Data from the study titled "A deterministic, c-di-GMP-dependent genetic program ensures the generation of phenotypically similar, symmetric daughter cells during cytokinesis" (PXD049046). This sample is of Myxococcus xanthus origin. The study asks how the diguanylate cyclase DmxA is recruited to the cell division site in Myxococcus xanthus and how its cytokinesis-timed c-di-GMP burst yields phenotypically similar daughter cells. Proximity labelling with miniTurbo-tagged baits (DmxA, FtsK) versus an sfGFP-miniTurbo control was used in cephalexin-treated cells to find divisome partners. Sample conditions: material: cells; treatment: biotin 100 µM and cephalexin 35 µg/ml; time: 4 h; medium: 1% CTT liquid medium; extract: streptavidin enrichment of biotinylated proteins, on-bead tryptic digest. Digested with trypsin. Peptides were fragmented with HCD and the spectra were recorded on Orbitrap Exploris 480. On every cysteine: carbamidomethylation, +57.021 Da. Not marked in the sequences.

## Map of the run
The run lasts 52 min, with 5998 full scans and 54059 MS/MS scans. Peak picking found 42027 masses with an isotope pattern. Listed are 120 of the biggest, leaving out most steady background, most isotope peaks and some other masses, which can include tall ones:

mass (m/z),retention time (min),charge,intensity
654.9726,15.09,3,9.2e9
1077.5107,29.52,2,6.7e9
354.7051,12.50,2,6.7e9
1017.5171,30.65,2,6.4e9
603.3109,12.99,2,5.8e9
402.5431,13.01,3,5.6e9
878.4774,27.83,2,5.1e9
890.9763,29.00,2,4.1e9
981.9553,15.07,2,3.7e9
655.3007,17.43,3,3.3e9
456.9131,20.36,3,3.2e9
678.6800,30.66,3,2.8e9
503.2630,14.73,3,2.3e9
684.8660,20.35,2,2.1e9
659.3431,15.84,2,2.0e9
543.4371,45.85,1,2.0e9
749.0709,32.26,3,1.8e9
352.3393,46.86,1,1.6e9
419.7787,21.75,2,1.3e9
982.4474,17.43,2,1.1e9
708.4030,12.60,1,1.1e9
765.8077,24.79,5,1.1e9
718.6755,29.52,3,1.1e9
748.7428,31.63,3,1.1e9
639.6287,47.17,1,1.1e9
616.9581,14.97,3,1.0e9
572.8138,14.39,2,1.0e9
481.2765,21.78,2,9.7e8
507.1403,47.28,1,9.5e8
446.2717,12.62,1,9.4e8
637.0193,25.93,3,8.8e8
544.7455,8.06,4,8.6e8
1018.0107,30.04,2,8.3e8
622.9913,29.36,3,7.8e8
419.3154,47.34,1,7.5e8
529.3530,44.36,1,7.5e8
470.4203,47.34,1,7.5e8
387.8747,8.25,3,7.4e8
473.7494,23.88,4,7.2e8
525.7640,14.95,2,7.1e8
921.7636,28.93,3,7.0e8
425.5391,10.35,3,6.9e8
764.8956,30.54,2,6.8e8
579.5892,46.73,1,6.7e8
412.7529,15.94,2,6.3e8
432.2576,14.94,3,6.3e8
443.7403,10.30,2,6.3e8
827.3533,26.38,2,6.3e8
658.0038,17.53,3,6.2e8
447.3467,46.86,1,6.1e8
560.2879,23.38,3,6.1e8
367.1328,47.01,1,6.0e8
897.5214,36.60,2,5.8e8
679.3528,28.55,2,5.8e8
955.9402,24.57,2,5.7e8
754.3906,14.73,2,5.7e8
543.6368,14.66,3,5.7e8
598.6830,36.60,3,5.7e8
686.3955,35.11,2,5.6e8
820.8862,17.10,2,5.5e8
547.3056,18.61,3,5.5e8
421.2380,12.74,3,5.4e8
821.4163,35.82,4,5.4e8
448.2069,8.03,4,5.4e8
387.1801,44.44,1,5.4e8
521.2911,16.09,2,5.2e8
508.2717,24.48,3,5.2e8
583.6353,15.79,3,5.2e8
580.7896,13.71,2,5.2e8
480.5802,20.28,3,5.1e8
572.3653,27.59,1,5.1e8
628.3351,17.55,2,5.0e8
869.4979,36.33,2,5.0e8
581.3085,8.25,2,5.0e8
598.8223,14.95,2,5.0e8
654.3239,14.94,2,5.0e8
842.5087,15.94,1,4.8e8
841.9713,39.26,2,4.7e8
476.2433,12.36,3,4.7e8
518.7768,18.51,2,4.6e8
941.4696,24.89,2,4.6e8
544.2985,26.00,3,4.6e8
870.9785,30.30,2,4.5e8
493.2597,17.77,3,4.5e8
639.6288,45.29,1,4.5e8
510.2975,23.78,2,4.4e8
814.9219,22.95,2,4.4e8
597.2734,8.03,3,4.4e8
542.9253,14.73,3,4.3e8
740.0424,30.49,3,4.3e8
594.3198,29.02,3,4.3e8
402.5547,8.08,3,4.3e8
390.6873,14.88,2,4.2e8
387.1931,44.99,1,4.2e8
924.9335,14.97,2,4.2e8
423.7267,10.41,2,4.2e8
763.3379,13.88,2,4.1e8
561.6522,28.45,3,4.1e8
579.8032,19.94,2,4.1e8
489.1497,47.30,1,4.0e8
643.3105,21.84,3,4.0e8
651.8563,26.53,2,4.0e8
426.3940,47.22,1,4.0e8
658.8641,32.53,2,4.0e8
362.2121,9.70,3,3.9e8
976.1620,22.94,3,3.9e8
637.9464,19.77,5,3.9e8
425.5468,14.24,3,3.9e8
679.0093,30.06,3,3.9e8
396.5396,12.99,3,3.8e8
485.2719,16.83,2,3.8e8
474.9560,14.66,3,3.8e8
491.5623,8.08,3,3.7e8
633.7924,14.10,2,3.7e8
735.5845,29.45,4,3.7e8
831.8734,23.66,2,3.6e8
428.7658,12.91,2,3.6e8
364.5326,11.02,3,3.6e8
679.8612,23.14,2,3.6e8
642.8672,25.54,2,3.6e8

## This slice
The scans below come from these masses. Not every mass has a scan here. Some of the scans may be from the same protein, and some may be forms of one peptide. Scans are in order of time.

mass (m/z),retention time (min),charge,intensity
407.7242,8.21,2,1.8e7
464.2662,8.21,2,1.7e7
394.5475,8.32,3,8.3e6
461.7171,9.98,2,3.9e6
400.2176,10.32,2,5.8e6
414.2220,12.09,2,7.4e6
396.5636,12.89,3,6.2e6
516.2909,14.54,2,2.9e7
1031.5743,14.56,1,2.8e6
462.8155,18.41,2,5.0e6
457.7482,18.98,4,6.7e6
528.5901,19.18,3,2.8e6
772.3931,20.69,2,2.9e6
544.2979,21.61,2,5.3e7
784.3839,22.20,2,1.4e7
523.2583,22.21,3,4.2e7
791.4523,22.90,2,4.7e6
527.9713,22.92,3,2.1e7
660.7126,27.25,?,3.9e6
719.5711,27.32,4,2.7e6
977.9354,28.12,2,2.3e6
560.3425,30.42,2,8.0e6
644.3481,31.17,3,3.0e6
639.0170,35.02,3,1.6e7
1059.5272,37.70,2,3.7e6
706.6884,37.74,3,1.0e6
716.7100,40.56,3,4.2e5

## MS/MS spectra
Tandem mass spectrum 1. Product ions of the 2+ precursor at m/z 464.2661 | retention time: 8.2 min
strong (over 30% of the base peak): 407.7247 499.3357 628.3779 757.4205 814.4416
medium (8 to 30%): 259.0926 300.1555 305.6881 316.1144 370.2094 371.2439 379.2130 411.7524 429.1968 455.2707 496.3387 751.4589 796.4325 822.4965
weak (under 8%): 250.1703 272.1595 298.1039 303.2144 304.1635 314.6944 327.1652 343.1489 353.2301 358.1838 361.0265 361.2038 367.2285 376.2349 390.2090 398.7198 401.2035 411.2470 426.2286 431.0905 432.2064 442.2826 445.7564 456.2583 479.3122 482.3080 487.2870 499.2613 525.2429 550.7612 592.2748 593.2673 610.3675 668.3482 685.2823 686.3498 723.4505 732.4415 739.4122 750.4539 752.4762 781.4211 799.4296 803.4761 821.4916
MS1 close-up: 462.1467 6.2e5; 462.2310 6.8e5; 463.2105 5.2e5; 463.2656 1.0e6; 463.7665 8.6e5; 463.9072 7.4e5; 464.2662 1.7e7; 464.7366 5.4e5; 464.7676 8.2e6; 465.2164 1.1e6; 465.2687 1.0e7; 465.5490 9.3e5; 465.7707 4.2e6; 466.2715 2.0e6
Explained peaks:
- y4++, 250.1703
- int EE, 259.0926
- a3, 272.1595
- int GEE-H2O, 298.1039
- b3, 300.1555
- y2, 303.2144
- y5-H2O++, 305.6881
- y5++, 314.6944
- int GEE, 316.1144
- int PVR, 353.2301
- y6-H2O++, 370.2094
- y6++, 379.2130
- y7-H2O++, 398.7198
- a4, 401.2035
- y7++, 407.7247
- b4, 429.1968
- y4-NH3, 482.3080
- y4, 499.3357
- y5-H2O, 610.3675
- y5, 628.3779
- y6-H2O, 739.4122
- y6, 757.4205
- b7, 781.4211
- y7-H2O, 796.4325
- y7, 814.4416
Possible sequences:
1) LGEEPVRK (prob. 0.99)

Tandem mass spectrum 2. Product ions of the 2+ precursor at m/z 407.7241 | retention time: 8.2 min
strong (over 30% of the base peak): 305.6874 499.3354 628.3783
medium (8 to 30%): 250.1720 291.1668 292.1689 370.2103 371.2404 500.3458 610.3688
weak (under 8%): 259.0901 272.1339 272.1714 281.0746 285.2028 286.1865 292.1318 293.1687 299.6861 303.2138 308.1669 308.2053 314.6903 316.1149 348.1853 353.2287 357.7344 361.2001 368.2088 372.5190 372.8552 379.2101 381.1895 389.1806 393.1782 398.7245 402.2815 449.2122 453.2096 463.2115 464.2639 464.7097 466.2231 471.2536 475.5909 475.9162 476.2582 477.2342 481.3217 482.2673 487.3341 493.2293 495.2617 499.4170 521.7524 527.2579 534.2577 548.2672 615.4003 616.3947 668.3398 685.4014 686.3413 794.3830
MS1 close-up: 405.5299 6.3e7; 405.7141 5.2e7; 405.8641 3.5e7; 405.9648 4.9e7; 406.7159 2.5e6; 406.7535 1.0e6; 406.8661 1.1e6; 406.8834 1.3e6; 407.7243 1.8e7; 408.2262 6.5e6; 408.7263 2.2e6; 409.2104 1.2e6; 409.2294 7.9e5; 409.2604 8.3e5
Relative to scan 1, the neutral mass is about 113.08 Da lighter. The two peak together, so the shorter may have broken off the longer in the ion source. Recurring here: that scan's y2, y4, y4++, y5, y5++ and y6++. Shifted by that mass: that scan's b4 to 316.1149 (b3 here), b7 to 668.3398 (b6 here).
Explained peaks:
- y4++, 250.1720
- int EE, 259.0901
- y2-H2O, 285.2028
- y2-NH3, 286.1865
- y2, 303.2138
- y5-H2O++, 305.6874
- y5++, 314.6903
- b3, 316.1149
- int PVR, 353.2287
- y6-H2O++, 370.2103
- y6++, 379.2101
- parent-H2O++, 398.7245
- y3, 402.2815
- y4-H2O, 481.3217
- y4, 499.3354
- y5-H2O, 610.3688
- y5, 628.3783
- b6, 668.3398
Possible sequences:
1) GEEPVRK (prob. 0.99)

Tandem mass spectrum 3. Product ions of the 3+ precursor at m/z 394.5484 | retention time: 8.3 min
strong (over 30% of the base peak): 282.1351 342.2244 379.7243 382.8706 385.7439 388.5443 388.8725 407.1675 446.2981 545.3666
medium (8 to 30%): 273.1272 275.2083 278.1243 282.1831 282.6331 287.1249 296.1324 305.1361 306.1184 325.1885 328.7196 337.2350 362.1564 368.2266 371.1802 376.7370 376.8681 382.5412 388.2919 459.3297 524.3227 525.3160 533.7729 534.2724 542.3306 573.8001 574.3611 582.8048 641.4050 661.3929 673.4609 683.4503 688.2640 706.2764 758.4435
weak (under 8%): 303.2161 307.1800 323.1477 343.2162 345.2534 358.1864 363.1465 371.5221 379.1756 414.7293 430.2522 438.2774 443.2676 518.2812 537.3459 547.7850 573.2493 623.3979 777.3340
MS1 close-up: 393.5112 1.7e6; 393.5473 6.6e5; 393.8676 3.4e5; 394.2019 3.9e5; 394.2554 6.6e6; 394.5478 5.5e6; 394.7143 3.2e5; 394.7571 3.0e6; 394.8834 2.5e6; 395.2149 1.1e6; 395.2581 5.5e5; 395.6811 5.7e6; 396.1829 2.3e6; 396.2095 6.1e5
Explained peaks:
- y2, 275.2083
- b6-NH3++, 296.1324
- b3-H2O, 305.1361
- b3-NH3, 306.1184
- b3, 323.1477
- b7++, 362.1564
- y7++, 379.7243
- y3, 388.2919
- parent-H2O+++, 388.5443
- parent-NH3+++, 388.8725
- b4-NH3, 407.1675
- y8++, 430.2522
- y4, 459.3297
- y10-H2O++, 518.2812
- y5, 574.3611
- y6, 661.3929
- b7-NH3, 706.2764
- y7, 758.4435
Possible sequences:
1) QGHTPSDALKK (prob. 0.99)
Probably co-isolated: NKVTVVK (2+, m/z 394.26): y3 345.2534, y4 446.2981, b5 542.3306, y5 545.3666, y6 673.4609

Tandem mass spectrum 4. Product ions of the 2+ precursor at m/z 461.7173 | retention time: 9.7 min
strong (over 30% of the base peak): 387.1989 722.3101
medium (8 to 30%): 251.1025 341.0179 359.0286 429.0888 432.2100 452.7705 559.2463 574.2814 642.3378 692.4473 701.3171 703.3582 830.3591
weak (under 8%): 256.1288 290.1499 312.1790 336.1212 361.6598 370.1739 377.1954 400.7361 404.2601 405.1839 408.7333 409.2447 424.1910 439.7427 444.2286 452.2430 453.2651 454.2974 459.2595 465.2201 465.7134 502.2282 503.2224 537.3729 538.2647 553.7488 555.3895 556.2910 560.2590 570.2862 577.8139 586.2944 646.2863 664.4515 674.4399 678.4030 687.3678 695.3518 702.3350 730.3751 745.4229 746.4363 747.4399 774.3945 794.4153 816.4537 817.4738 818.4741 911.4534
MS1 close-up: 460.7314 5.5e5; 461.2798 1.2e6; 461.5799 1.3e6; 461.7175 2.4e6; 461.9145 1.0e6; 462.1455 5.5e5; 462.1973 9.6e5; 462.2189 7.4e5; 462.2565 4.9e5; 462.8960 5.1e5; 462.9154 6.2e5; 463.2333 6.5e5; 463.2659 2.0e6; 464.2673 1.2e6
Explained peaks:
- y2, 290.1499
- int YGD, 336.1212
- y6++, 361.6598
- y3-NH3, 370.1739
- y3, 387.1989
- y4, 502.2282
- y5, 559.2463
- y6, 722.3101
Possible sequences:
1) TVYGDPDR (prob. 0.99)

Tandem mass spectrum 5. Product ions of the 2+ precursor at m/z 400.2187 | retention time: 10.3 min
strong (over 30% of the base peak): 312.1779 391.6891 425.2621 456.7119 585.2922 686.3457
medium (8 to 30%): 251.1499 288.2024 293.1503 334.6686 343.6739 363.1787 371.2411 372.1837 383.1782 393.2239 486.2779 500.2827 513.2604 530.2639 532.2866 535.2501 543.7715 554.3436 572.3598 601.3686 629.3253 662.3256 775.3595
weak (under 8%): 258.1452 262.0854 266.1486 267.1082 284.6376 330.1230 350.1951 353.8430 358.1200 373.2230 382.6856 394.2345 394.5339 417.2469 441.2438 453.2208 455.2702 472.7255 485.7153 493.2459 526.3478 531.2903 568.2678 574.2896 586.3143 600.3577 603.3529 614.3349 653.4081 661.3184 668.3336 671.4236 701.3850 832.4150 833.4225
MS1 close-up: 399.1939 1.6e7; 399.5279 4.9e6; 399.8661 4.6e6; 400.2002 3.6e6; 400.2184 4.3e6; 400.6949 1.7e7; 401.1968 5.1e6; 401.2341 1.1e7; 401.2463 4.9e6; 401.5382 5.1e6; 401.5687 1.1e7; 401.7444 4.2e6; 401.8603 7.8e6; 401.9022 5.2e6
Against scan 1, the neutral mass is about 128.09 Da lighter. Moved by the same mass, divided by the ion's charge: that scan's y4 to 371.2411 (y3 here), y5 to 500.2827 (y4 here), y6 to 629.3253 (y5 here), y7 to 686.3457 (y6 here), y7++ to 343.6739 (y6++ here).
Explained peaks:
- y6-H2O++, 334.6686
- y6++, 343.6739
- y3, 371.2411
- y4, 500.2827
- y5, 629.3253
- y6-H2O, 668.3336
- y6, 686.3457
Possible sequences:
1) LGEEPVR (prob. 0.95)

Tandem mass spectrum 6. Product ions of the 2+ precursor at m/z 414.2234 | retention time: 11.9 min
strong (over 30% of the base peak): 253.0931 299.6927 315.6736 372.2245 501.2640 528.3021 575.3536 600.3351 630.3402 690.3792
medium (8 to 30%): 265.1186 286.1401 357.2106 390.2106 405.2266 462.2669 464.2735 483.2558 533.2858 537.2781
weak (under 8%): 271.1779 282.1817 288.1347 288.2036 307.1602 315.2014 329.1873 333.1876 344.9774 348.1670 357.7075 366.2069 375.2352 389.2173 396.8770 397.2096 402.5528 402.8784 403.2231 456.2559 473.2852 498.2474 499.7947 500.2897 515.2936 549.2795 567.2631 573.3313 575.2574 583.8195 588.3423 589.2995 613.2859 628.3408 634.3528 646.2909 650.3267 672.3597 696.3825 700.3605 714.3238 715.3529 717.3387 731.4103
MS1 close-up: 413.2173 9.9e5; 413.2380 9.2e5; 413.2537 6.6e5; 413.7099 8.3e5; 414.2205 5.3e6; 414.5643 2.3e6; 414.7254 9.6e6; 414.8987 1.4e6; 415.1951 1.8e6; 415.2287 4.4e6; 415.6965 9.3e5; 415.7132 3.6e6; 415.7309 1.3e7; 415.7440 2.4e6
Explained peaks:
- b2, 253.0931
- y2-NH3, 271.1779
- y2, 288.2036
- b3-H2O, 348.1670
- y3, 375.2352
- y4, 462.2669
- y5, 575.3536
- y6, 690.3792
Possible sequences:
1) HDLSSLR (prob. 0.99)
Probably co-isolated: DLVEGAPK (2+, m/z 414.73): y3 315.2014, y4 372.2245, y5 501.2640, y6 600.3351

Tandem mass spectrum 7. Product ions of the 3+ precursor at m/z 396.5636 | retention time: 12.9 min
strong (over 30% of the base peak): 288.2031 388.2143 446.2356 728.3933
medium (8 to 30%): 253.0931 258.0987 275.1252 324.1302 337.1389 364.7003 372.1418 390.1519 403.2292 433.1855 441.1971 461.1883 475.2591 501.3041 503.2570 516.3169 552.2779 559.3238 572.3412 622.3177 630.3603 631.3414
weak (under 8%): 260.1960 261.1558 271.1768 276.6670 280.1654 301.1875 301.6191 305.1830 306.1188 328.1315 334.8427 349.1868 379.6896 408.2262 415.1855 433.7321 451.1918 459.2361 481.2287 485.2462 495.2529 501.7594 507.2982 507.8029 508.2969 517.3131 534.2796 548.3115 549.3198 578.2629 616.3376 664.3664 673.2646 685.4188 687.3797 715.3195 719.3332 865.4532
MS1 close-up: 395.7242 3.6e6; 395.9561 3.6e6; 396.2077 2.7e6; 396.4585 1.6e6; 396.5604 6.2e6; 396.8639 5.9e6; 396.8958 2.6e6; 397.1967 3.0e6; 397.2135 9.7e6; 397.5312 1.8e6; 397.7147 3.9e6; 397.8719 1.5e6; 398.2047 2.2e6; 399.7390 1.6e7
Explained peaks:
- y3, 301.1875
- a5, 475.2591
- b5-H2O, 485.2462
- y5, 501.3041
- b5, 503.2570
- y6, 572.3412
- b6, 616.3376
- y7, 685.4188
- b7, 687.3797
Possible sequences:
1) RTGSTLALSGPK (prob. 0.90)
Probably co-isolated: ADHHPDIDIR (3+, m/z 396.86): y2 288.2031, b3 324.1302, y3 403.2292, b4 461.1883, y4 516.3169, y5 631.3414, b6 673.2646, y6 728.3933, y7 865.4532

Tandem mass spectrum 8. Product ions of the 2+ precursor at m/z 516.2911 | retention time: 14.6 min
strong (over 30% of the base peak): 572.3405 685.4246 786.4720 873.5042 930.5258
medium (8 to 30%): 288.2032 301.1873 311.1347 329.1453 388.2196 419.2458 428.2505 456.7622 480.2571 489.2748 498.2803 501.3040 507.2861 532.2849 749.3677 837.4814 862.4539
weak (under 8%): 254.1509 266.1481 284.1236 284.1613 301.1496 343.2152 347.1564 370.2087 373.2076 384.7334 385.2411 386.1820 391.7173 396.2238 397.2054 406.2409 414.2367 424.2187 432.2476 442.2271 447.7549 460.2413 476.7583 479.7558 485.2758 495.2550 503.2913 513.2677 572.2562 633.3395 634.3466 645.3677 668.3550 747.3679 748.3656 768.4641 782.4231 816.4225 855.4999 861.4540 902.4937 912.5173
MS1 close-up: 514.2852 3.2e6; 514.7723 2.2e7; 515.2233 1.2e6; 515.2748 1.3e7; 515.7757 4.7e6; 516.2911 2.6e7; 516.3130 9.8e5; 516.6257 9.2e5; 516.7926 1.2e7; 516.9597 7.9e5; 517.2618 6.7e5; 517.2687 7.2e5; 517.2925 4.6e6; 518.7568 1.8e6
Relative to scan 7, this peptide measures about 156.10 Da lighter. Recurring here: scan 7's y3, y5, y6 and y7. Moved by the same mass: scan 7's b5 to 347.1564 (b4 here), b6 to 460.2413 (b5 here).
Explained peaks:
- y3-NH3, 284.1613
- y3, 301.1873
- b4-H2O, 329.1453
- y7++, 343.2152
- b4, 347.1564
- y4-H2O, 370.2087
- int STLA, 373.2076
- y8-H2O++, 384.7334
- y4, 388.2196
- y9-H2O++, 428.2505
- a5, 432.2476
- b5-H2O, 442.2271
- y10-H2O++, 456.7622
- b5, 460.2413
- y5, 501.3040
- parent-H2O++, 507.2861
- b6-H2O, 513.2677
- y6, 572.3405
- y7, 685.4246
- y8-H2O, 768.4641
- y8, 786.4720
- y9-H2O, 855.4999
- y9, 873.5042
- y10-H2O, 912.5173
- y10, 930.5258
Possible sequences:
1) TGSTLALSGPK (prob. 0.99)

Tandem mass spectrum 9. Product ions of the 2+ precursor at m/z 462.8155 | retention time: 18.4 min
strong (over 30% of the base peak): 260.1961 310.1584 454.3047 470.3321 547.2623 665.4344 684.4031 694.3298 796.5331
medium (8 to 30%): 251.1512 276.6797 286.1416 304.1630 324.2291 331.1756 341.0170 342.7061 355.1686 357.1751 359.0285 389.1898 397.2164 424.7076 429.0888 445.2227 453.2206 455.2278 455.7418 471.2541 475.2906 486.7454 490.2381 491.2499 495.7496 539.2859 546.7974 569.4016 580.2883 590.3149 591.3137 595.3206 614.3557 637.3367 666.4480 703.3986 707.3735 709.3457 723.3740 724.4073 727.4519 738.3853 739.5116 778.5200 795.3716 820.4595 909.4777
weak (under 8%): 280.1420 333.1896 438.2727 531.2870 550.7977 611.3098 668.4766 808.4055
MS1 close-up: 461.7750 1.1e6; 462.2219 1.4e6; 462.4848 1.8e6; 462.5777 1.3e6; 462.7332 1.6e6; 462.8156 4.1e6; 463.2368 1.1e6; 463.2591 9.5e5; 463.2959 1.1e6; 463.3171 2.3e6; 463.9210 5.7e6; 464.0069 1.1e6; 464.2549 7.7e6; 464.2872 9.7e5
Explained peaks:
- y2, 260.1961
- b6++, 276.6797
- int PLL, 324.2291
- b5-NH3, 438.2727
- parent-NH3++, 454.3047
- y4, 470.3321
- y5, 569.4016
- b7, 665.4344
- y6, 668.4766
- y7, 739.5116
- b8, 778.5200
- y8, 796.5331
Possible sequences:
1) KGAVVPLLK (prob. 0.99)

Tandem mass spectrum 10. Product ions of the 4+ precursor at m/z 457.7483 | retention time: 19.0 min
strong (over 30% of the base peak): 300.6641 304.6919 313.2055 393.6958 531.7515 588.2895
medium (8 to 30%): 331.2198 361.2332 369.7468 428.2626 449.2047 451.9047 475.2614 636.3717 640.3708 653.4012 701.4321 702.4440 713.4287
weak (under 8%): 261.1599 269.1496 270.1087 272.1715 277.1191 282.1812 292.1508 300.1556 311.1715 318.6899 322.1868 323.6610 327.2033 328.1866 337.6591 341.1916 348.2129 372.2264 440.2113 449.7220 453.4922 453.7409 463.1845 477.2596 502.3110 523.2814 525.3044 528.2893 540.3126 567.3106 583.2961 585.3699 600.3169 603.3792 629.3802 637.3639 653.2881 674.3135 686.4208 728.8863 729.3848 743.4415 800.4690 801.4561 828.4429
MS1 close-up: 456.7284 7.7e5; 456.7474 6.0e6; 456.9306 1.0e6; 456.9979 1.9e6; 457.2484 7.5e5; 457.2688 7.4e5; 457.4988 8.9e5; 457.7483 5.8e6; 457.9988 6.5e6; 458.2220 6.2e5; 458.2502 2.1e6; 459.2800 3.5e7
Explained peaks:
- int LF, 261.1599
- int PGD, 270.1087
- int FE, 277.1191
- int PAI, 282.1812
- y5-NH3++, 292.1508
- y5++, 300.6641
- b6-NH3++, 318.6899
- b6++, 327.2033
- y2, 331.2198
- b3, 372.2264
- y7++, 393.6958
- y8-H2O++, 449.2047
- parent-NH3++++, 453.4922
- parent-NH3++++ iso1, 453.7409
- int FEGE, 463.1845
- b5-NH3, 523.2814
- y9++, 531.7515
- b5, 540.3126
- y5-NH3, 583.2961
- y10++, 588.2895
- y5, 600.3169
- b6-NH3, 636.3717
- b6, 653.4012
- y13++, 728.8863
- y13++ iso1, 729.3848
Possible sequences:
1) KDKPAILFEGEPGDRR (prob. 0.90)

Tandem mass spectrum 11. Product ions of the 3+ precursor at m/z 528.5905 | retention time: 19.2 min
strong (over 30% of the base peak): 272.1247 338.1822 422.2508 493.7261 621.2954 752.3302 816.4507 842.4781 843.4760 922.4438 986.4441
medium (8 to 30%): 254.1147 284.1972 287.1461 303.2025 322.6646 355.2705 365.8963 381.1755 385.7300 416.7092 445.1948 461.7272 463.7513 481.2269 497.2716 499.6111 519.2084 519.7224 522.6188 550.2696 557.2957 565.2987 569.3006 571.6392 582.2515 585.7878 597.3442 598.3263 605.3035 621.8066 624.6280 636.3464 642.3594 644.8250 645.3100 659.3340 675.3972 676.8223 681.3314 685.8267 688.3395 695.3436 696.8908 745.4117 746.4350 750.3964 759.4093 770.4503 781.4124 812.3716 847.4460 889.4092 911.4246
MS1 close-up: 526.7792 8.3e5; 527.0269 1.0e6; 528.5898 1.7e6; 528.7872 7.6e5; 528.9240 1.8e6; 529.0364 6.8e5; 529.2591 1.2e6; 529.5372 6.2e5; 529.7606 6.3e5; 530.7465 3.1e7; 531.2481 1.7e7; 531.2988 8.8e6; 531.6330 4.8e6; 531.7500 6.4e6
Explained peaks:
- int EAA-H2O, 254.1147
- int EAA, 272.1247
- y7++, 445.1948
- y8-CH4SO++, 461.7272
- y8++, 493.7261
- y9++, 550.2696
- y5-CH4SO, 557.2957
- y10++, 585.7878
- b6, 598.3263
- y5, 621.2954
- y12-H2O++, 676.8223
- y12++, 685.8267
- y6-CH4SO, 688.3395
- y6, 752.3302
- y8-CH4SO, 922.4438
- y8, 986.4441
Possible sequences:
1) NVEAALPHMPTM(+15.99)EK (prob. 0.60)
2) NVEAALPHM(+15.99)PTMEK (prob. 0.40)
Same sequence; the site is what is uncertain.

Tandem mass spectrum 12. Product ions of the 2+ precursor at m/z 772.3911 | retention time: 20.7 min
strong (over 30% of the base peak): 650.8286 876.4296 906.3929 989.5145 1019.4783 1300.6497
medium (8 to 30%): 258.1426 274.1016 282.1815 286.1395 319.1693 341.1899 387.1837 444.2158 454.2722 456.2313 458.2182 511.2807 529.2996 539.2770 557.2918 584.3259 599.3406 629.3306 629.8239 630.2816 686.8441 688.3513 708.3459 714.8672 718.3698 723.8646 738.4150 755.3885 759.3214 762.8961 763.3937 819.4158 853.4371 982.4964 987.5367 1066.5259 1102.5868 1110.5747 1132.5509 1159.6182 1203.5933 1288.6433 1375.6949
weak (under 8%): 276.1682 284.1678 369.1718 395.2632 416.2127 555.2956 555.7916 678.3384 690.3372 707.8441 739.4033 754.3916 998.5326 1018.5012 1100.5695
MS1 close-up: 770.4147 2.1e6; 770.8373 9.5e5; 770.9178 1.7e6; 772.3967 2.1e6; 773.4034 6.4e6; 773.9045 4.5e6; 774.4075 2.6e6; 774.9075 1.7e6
Explained peaks:
- int PAI, 282.1815
- int PAIL, 395.2632
- y4, 444.2158
- y6, 630.2816
- y12++, 650.8286
- y13++, 714.8672
- y7, 759.3214
- parent-H2O++, 763.3937
- y8, 906.3929
- y9, 1019.4783
- b10, 1100.5695
- y10, 1132.5509
- y11, 1203.5933
- y12, 1300.6497
Possible sequences:
1) DKPAILFEGEPGDR (prob. 0.99)

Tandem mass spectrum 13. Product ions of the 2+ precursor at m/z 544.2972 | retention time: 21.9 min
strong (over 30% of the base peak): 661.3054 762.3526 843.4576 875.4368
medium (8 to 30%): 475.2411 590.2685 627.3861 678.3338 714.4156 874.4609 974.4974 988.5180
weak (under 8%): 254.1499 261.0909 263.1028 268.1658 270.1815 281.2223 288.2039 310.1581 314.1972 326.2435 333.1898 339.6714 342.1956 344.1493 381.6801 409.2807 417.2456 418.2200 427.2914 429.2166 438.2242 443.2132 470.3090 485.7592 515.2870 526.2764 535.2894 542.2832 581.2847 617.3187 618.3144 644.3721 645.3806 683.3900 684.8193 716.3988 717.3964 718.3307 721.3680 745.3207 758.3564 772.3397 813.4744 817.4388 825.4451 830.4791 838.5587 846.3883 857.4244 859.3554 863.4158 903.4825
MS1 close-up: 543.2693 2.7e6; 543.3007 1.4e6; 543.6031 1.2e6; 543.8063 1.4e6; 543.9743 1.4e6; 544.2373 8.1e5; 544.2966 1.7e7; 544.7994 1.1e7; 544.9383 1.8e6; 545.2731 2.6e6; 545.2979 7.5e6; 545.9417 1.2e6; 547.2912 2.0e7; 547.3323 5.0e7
Explained peaks:
- b3, 326.2435
- y7++, 381.6801
- b4-H2O, 409.2807
- y3, 418.2200
- b4, 427.2914
- y8-H2O++, 429.2166
- y8++, 438.2242
- y4, 475.2411
- y9-H2O++, 485.7592
- parent-H2O++, 535.2894
- y5, 590.2685
- y6, 661.3054
- y7-NH3, 745.3207
- y7, 762.3526
- y8-H2O, 857.4244
- y8, 875.4368
- y9, 988.5180
Possible sequences:
1) VLLTADGGWR (prob. 0.99)

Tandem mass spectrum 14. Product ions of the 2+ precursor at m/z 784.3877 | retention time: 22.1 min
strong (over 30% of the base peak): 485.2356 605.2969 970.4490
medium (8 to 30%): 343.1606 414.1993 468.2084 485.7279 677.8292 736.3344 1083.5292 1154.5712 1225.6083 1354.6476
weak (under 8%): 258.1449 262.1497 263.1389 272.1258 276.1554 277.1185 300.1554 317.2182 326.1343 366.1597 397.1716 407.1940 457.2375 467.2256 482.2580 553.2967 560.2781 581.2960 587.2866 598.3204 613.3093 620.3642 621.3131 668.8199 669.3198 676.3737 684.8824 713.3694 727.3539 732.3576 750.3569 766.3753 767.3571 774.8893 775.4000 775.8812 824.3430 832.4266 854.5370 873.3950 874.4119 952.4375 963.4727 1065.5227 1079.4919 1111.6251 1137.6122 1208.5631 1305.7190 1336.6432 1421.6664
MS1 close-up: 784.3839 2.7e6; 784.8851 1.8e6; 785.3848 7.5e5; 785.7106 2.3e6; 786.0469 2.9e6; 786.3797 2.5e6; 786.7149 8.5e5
Explained peaks:
- y2-H2O, 258.1449
- int EAA, 272.1258
- y2, 276.1554
- int VEA, 300.1554
- b3-NH3, 326.1343
- b3, 343.1606
- int PHM, 366.1597
- b4-NH3, 397.1716
- y3, 407.1940
- b4, 414.1993
- a5, 457.2375
- b5-H2O, 467.2256
- b5-NH3, 468.2084
- b5, 485.2356
- y8++, 485.7279
- b11++, 581.2960
- y5-H2O, 587.2866
- b6, 598.3204
- y5, 605.2969
- y11++, 613.3093
- y12-H2O++, 668.8199
- y12-NH3++, 669.3198
- y12++, 677.8292
- y6, 736.3344
- b8, 832.4266
- y7, 873.3950
- y8-H2O, 952.4375
- b9, 963.4727
- y8, 970.4490
- y9-H2O, 1065.5227
- y9, 1083.5292
- y10, 1154.5712
- y11, 1225.6083
- y12-H2O, 1336.6432
- y12, 1354.6476
- b13, 1421.6664
Possible sequences:
1) NVEAALPHMPTMEK (prob. 0.99)

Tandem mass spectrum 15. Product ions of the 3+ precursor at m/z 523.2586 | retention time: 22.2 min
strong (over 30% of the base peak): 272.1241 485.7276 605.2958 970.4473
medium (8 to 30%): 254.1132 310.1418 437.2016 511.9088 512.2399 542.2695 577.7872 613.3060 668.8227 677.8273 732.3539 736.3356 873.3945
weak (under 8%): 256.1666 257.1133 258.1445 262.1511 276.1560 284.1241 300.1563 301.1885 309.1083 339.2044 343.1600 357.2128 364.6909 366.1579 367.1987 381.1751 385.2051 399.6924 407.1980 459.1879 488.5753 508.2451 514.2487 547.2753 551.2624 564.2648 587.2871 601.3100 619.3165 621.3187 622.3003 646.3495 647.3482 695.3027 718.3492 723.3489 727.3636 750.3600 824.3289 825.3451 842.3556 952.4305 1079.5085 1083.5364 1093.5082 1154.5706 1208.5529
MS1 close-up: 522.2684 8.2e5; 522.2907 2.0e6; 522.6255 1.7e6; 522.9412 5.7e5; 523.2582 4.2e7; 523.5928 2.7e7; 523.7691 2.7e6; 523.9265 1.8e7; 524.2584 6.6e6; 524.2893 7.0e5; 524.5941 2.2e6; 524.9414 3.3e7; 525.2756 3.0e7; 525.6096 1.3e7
Same neutral mass as scan 14, at another charge and at about the same time. The peaks in common include scan 14's y6, y7, y8, y8++, y9, y10, y11++ and y12++.
Explained peaks:
- int EAA-H2O, 254.1132
- int AAL, 256.1666
- y2-H2O, 258.1445
- int EAA, 272.1241
- y2, 276.1560
- int VEA, 300.1563
- b3, 343.1600
- int PHM, 366.1579
- int EAAL, 385.2051
- y3, 407.1980
- y7++, 437.2016
- int PTME, 459.1879
- y8++, 485.7276
- y4, 508.2451
- y9++, 542.2695
- y10++, 577.7872
- y5-H2O, 587.2871
- y5, 605.2958
- y11++, 613.3060
- y12-H2O++, 668.8227
- y12++, 677.8273
- int PHMPTM, 695.3027
- y13++, 727.3636
- y6, 736.3356
- y7, 873.3945
- y8-H2O, 952.4305
- y8, 970.4473
- y9, 1083.5364
- y10, 1154.5706
Possible sequences:
1) NVEAALPHMPTMEK (prob. 0.99)

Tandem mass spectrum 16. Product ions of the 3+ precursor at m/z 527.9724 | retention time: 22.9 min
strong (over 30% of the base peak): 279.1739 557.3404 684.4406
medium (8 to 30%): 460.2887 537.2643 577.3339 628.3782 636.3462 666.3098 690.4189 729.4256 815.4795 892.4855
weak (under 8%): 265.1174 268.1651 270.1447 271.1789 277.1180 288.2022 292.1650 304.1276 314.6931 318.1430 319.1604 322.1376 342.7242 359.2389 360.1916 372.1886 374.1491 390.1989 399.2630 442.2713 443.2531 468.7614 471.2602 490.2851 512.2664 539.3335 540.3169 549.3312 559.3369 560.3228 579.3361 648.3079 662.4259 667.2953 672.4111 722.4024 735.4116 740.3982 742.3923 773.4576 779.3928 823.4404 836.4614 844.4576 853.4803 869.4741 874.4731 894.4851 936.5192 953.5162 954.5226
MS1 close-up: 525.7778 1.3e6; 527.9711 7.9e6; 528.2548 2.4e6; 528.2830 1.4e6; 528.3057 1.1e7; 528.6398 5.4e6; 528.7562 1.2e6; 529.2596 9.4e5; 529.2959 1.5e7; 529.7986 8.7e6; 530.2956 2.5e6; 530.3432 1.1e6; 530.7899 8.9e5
Explained peaks:
- int YT, 265.1174
- int TAP, 270.1447
- y2-NH3, 271.1789
- y5++, 279.1739
- y2, 288.2022
- b2, 292.1650
- y6++, 314.6931
- y3, 359.2389
- int ATIL, 399.2630
- y4, 460.2887
- b8-H2O++, 468.7614
- y5-H2O, 539.3335
- y5-NH3, 540.3169
- y5, 557.3404
- b5, 577.3339
- y6, 628.3782
- a6, 662.4259
- b6-H2O, 672.4111
- b6, 690.4189
- y7, 729.4256
- b7-NH3, 836.4614
- b7, 853.4803
- y8-H2O, 874.4731
- y8, 892.4855
- b8-H2O, 936.5192
- b8, 954.5226
Possible sequences:
1) YKATILYTAPTAIR (prob. 0.99)
Probably co-isolated: EFLEFADGK (2+, m/z 528.26): b2 277.1180, y3 319.1604, b3 390.1989, y5 537.2643, b5 666.3098, y7 779.3928

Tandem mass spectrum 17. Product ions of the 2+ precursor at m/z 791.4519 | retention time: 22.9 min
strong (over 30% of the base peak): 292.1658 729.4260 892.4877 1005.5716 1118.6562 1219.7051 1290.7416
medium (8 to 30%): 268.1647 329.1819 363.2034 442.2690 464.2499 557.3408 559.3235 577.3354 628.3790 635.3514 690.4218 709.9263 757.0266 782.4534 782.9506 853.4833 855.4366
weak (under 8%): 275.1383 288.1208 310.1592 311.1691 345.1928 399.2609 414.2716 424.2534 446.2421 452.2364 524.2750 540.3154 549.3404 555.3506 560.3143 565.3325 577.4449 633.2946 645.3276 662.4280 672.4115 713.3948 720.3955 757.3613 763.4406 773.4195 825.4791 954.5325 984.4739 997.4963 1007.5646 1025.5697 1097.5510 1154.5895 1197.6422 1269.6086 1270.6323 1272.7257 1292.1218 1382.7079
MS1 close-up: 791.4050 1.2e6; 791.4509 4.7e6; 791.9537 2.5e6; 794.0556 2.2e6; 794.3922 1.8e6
The same neutral mass as scan 16, at another charge and at about the same time. Shared peaks include scan 16's b5, b6, b7, b8, y5, y6, y7 and y8.
Explained peaks:
- b2-NH3, 275.1383
- b2, 292.1658
- b3-H2O, 345.1928
- b3, 363.2034
- int ATIL, 399.2609
- int KATI, 414.2716
- b4-H2O, 446.2421
- b4, 464.2499
- y5-NH3, 540.3154
- a5, 549.3404
- y5, 557.3408
- b5-H2O, 559.3235
- b5-NH3, 560.3143
- b5, 577.3354
- y6, 628.3790
- a6, 662.4280
- b6-H2O, 672.4115
- b6, 690.4218
- y13++, 709.9263
- y7, 729.4260
- parent-H2O++, 782.4534
- parent-H2O++ iso1, 782.9506
- b7, 853.4833
- y8, 892.4877
- b8, 954.5325
- y9, 1005.5716
- b9-H2O, 1007.5646
- b9, 1025.5697
- y10, 1118.6562
- y11, 1219.7051
- y12-H2O, 1272.7257
- y12, 1290.7416
Possible sequences:
1) YKATILYTAPTAIR (prob. 0.99)

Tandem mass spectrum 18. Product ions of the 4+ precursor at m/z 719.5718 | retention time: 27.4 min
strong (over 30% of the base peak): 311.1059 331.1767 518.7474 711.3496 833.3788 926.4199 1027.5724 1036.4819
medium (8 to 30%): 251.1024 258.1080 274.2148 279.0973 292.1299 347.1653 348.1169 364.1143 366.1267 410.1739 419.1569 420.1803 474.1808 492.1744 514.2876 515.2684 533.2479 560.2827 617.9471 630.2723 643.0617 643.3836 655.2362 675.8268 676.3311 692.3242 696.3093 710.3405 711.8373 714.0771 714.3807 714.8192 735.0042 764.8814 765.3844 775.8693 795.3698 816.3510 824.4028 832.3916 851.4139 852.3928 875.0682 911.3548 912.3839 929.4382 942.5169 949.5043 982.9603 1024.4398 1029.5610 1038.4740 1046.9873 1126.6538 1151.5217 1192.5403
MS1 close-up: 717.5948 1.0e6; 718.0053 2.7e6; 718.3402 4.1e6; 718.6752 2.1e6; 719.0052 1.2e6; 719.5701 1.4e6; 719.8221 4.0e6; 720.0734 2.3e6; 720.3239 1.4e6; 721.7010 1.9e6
Explained peaks:
- int EQ, 258.1080
- int QY, 292.1299
- y3, 347.1653
- b3, 364.1143
- b4, 492.1744
- y8++, 518.7474
- y4, 533.2479
- y15+++, 617.9471
- b5, 655.2362
- y11++, 675.8268
- y11++ iso1, 676.3311
- y5, 696.3093
- y12++, 711.3496
- y13++, 775.8693
- y19+++, 795.3698
- y6, 824.4028
- y14++, 833.3788
- b7, 911.3548
- y15++, 926.4199
- y16++, 982.9603
- b8, 1024.4398
- y8, 1036.4819
- y17-NH3++, 1038.4740
- y17++, 1046.9873
- y9, 1151.5217
- y19++, 1192.5403
Possible sequences:
1) SM(+15.99)EQYQQLWDEAAKDPDKYWGDR (prob. 0.99)

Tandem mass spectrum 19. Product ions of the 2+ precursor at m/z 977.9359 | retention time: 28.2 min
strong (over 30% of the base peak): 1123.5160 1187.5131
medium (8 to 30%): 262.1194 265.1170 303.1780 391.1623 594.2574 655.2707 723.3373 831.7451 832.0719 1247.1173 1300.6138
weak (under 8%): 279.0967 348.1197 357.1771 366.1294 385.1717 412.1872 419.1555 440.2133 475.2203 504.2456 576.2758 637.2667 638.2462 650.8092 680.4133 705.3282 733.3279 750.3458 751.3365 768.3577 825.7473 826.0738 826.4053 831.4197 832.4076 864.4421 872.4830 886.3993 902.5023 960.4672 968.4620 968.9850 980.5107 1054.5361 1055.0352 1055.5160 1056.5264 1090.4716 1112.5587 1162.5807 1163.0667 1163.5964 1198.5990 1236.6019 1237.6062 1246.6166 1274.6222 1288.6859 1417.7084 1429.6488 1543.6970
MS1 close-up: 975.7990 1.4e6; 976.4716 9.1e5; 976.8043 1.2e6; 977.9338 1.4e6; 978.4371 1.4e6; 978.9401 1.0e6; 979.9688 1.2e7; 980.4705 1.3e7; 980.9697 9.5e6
Explained peaks:
- int FN, 262.1194
- b2, 265.1170
- y3, 303.1780
- int NEL, 357.1771
- int FNE, 391.1623
- b3, 412.1872
- y5, 475.2203
- int FNEL, 504.2456
- y6, 576.2758
- y11++, 594.2574
- b5-H2O, 637.2667
- b5-NH3, 638.2462
- y12++, 650.8092
- b5, 655.2707
- y7-H2O, 705.3282
- y7, 723.3373
- b6-H2O, 750.3458
- b6-NH3, 751.3365
- b6, 768.3577
- y8, 886.3993
- y10, 1090.4716
- y11-CH4SO, 1123.5160
- y11, 1187.5131
- y12-CH4SO, 1236.6019
- y12-CH4SO iso1, 1237.6062
- y12, 1300.6138
- y13, 1429.6488
- y14, 1543.6970
Possible sequences:
1) TYFNELPGM(+15.99)YFTGDGAR (prob. 0.99)

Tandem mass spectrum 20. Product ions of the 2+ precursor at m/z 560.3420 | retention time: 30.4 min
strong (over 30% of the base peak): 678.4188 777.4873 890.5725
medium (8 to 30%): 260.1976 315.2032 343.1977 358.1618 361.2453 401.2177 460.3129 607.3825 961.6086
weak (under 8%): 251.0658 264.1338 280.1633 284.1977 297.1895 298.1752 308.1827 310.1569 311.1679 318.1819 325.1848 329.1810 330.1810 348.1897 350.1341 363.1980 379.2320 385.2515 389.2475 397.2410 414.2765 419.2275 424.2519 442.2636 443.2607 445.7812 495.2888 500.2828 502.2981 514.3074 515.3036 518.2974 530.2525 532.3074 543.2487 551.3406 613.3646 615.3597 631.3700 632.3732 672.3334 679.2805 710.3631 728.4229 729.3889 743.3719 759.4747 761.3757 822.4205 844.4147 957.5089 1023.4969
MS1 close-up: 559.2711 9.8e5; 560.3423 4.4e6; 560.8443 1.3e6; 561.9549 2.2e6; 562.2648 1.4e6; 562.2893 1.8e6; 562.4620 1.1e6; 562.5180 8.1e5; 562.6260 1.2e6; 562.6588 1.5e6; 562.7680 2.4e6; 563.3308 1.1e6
Explained peaks:
- y2, 260.1976
- int ALV, 284.1977
- a4, 315.2032
- int VAF, 318.1819
- b4-H2O, 325.1848
- int FVT-H2O, 330.1810
- b4, 343.1977
- int FVT, 348.1897
- y3, 361.2453
- y7++, 389.2475
- int AFVT, 419.2275
- b5-H2O, 424.2519
- b5, 442.2636
- y4, 460.3129
- b6-H2O, 495.2888
- parent-H2O++, 551.3406
- y5, 607.3825
- y6, 678.4188
- y7-H2O, 759.4747
- y7, 777.4873
- y8, 890.5725
- y9, 961.6086
Possible sequences:
1) GTALVAFVTLK (prob. 0.99)

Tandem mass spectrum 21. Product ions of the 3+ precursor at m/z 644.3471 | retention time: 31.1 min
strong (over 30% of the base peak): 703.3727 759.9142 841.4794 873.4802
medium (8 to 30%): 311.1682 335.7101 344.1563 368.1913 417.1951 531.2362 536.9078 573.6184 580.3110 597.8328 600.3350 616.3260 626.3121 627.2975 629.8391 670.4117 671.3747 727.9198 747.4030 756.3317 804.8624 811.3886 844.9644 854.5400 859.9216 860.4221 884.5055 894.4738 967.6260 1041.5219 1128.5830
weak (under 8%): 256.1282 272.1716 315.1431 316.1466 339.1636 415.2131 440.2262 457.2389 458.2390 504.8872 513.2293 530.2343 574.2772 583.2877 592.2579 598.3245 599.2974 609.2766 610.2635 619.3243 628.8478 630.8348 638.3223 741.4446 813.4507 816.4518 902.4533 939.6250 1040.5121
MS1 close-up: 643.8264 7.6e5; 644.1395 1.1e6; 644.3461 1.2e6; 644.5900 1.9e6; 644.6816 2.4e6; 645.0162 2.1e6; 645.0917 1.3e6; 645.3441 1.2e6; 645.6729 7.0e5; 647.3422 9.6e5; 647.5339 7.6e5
Explained peaks:
- y5, 619.3243
- y10++, 629.8391
- y11-CH4SO++, 671.3747
- y11++, 703.3727
- y12-CH4SO++, 727.9198
- y12++, 759.9142
- y13++, 816.4518
- y14++, 844.9644
- b9, 873.4802
- y7, 902.4533
- y8-NH3, 1041.5219
Possible sequences:
1) GQGGLLFVTRPWPSM(+15.99)LR (prob. 0.99)

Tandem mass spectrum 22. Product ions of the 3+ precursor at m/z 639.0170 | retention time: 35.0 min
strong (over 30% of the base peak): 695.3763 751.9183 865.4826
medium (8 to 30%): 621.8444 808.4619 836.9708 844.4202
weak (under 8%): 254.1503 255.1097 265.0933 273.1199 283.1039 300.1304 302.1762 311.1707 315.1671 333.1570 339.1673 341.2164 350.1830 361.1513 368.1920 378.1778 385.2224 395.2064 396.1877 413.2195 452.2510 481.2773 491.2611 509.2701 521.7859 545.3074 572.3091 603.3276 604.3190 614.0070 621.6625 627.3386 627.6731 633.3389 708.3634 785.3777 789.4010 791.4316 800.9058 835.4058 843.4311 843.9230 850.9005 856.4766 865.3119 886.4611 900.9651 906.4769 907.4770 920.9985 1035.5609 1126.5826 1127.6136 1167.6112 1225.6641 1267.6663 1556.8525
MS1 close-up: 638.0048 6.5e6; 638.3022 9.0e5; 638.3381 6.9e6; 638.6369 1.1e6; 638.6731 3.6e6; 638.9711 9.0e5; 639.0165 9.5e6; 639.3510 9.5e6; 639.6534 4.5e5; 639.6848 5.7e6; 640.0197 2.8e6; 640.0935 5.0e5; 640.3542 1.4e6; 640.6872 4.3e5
Relative to scan 21, this peptide measures about 15.99 Da lighter. Moved by the same mass, divided by the ion's charge: scan 21's y5 to 603.3276, y7 to 886.4611, y10++ to 621.8444, y11++ to 695.3763, y12++ to 751.9183.
Explained peaks:
- b4-NH3, 283.1039
- b4, 300.1304
- int GGLL, 341.2164
- y6++, 395.2064
- b5-NH3, 396.1877
- b6-NH3, 509.2701
- y8++, 521.7859
- y9++, 572.3091
- y5, 603.3276
- y10++, 621.8444
- parent-NH3+++, 633.3389
- y11++, 695.3763
- y12++, 751.9183
- y6, 789.4010
- y13++, 808.4619
- y14++, 836.9708
- y15-H2O++, 856.4766
- y15++, 865.4826
- y7, 886.4611
- y16-NH3++, 920.9985
- y9-NH3, 1126.5826
Possible sequences:
1) GQGGLLFVTRPWPSMLR (prob. 0.99)

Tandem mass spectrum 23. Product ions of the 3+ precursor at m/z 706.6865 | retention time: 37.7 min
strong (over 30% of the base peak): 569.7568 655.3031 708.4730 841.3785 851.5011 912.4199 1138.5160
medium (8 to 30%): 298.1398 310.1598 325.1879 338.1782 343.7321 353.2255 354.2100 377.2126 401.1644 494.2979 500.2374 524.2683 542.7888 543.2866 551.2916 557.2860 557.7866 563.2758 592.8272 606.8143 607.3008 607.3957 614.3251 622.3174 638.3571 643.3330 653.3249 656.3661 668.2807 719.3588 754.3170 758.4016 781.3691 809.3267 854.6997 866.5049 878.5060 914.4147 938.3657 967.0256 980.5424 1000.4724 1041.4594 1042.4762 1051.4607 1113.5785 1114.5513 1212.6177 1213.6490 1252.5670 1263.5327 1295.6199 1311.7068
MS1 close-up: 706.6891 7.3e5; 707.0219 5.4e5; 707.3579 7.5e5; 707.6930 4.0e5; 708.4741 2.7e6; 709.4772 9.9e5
Explained peaks:
- int PEA, 298.1398
- int PIN, 325.1879
- y2, 338.1782
- y3, 524.2683
- y8++, 569.7568
- int PINPEA, 622.3174
- b7-H2O, 638.3571
- y4, 655.3031
- b7, 656.3661
- y5, 841.3785
- b9, 866.5049
- y6, 912.4199
- b10, 980.5424
- y7, 1041.4594
- y8, 1138.5160
- y9, 1252.5670
Possible sequences:
1) LLGSVGEPINPEAWMWYR (prob. 0.99)

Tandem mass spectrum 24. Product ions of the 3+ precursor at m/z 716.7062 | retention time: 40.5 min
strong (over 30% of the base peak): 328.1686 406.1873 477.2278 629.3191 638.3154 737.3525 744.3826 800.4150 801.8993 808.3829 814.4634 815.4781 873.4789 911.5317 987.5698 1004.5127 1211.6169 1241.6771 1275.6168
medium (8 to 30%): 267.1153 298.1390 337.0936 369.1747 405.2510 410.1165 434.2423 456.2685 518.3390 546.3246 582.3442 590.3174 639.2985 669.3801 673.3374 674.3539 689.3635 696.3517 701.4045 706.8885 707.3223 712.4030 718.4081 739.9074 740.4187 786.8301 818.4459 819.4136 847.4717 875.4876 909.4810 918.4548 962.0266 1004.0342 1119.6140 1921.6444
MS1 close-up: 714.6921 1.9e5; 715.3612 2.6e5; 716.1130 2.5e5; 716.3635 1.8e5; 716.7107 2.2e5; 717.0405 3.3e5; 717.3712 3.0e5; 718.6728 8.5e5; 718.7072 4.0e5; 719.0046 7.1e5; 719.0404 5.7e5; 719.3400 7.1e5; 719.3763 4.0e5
Explained peaks:
- int PEA, 298.1390
- int PMV, 328.1686
- y6++, 369.1747
- y3, 406.1873
- y4, 477.2278
- a5, 518.3390
- b5, 546.3246
- y5, 590.3174
- y12-H2O++, 629.3191
- y12++, 638.3154
- y6, 737.3525
- y7-CH4SO, 744.3826
- y15++, 801.8993
- y7, 808.3829
- b8, 873.4789
- y12-CH4SO, 1211.6169
- b12, 1241.6771
- y12, 1275.6168
Possible sequences:
1) VGIYLPMVPEAAVAM(+15.99)LACAR (prob. 0.90)

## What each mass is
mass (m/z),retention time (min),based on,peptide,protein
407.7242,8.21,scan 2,GEEPVRK,acsA
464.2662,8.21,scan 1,LGEEPVRK,acsA
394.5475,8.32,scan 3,QGHTPSDALKK,acsA
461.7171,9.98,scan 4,TVYGDPDR,acsA
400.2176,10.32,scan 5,LGEEPVR,acsA
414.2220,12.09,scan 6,HDLSSLR,acsA
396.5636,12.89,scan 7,RTGSTLALSGPK,acsA
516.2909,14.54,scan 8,TGSTLALSGPK,acsA
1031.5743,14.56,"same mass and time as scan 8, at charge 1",TGSTLALSGPK,acsA
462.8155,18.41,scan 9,KGAVVPLLK,acsA
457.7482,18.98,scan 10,KDKPAILFEGEPGDRR,acsA
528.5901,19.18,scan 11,NVEAALPHMPTM(+15.99)EK (site uncertain),acsA
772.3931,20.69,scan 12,DKPAILFEGEPGDR,acsA
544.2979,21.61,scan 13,VLLTADGGWR,acsA
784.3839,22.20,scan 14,NVEAALPHMPTMEK,acsA
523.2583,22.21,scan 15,NVEAALPHMPTMEK,acsA
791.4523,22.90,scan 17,YKATILYTAPTAIR,acsA
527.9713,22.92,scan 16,YKATILYTAPTAIR,acsA
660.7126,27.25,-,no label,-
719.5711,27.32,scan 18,SM(+15.99)EQYQQLWDEAAKDPDKYWGDR,acsA
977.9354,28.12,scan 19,TYFNELPGM(+15.99)YFTGDGAR,acsA
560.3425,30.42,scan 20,GTALVAFVTLK,acsA
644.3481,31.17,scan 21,GQGGLLFVTRPWPSM(+15.99)LR,acsA
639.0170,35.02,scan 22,GQGGLLFVTRPWPSMLR,acsA
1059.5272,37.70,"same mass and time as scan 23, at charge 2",LLGSVGEPINPEAWMWYR,acsA
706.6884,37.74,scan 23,LLGSVGEPINPEAWMWYR,acsA
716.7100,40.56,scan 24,VGIYLPMVPEAAVAM(+15.99)LACAR,acsA

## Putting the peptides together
- Scans 1, 2, 3, 4, 5, 6, 7, 8, 9, 10, 11, 12, 13, 14, 15, 16, 17, 18, 19, 20, 21, 22, 23 and 24: 20 peptides of Acetyl-coenzyme A synthetase (acsA, Q1D984). These scans cover residues 39-61, 106-121, 150-169, 197-229, 235-246, 362-375, 380-412, 472-496, 500-516 and 569-590 of its 658 residues.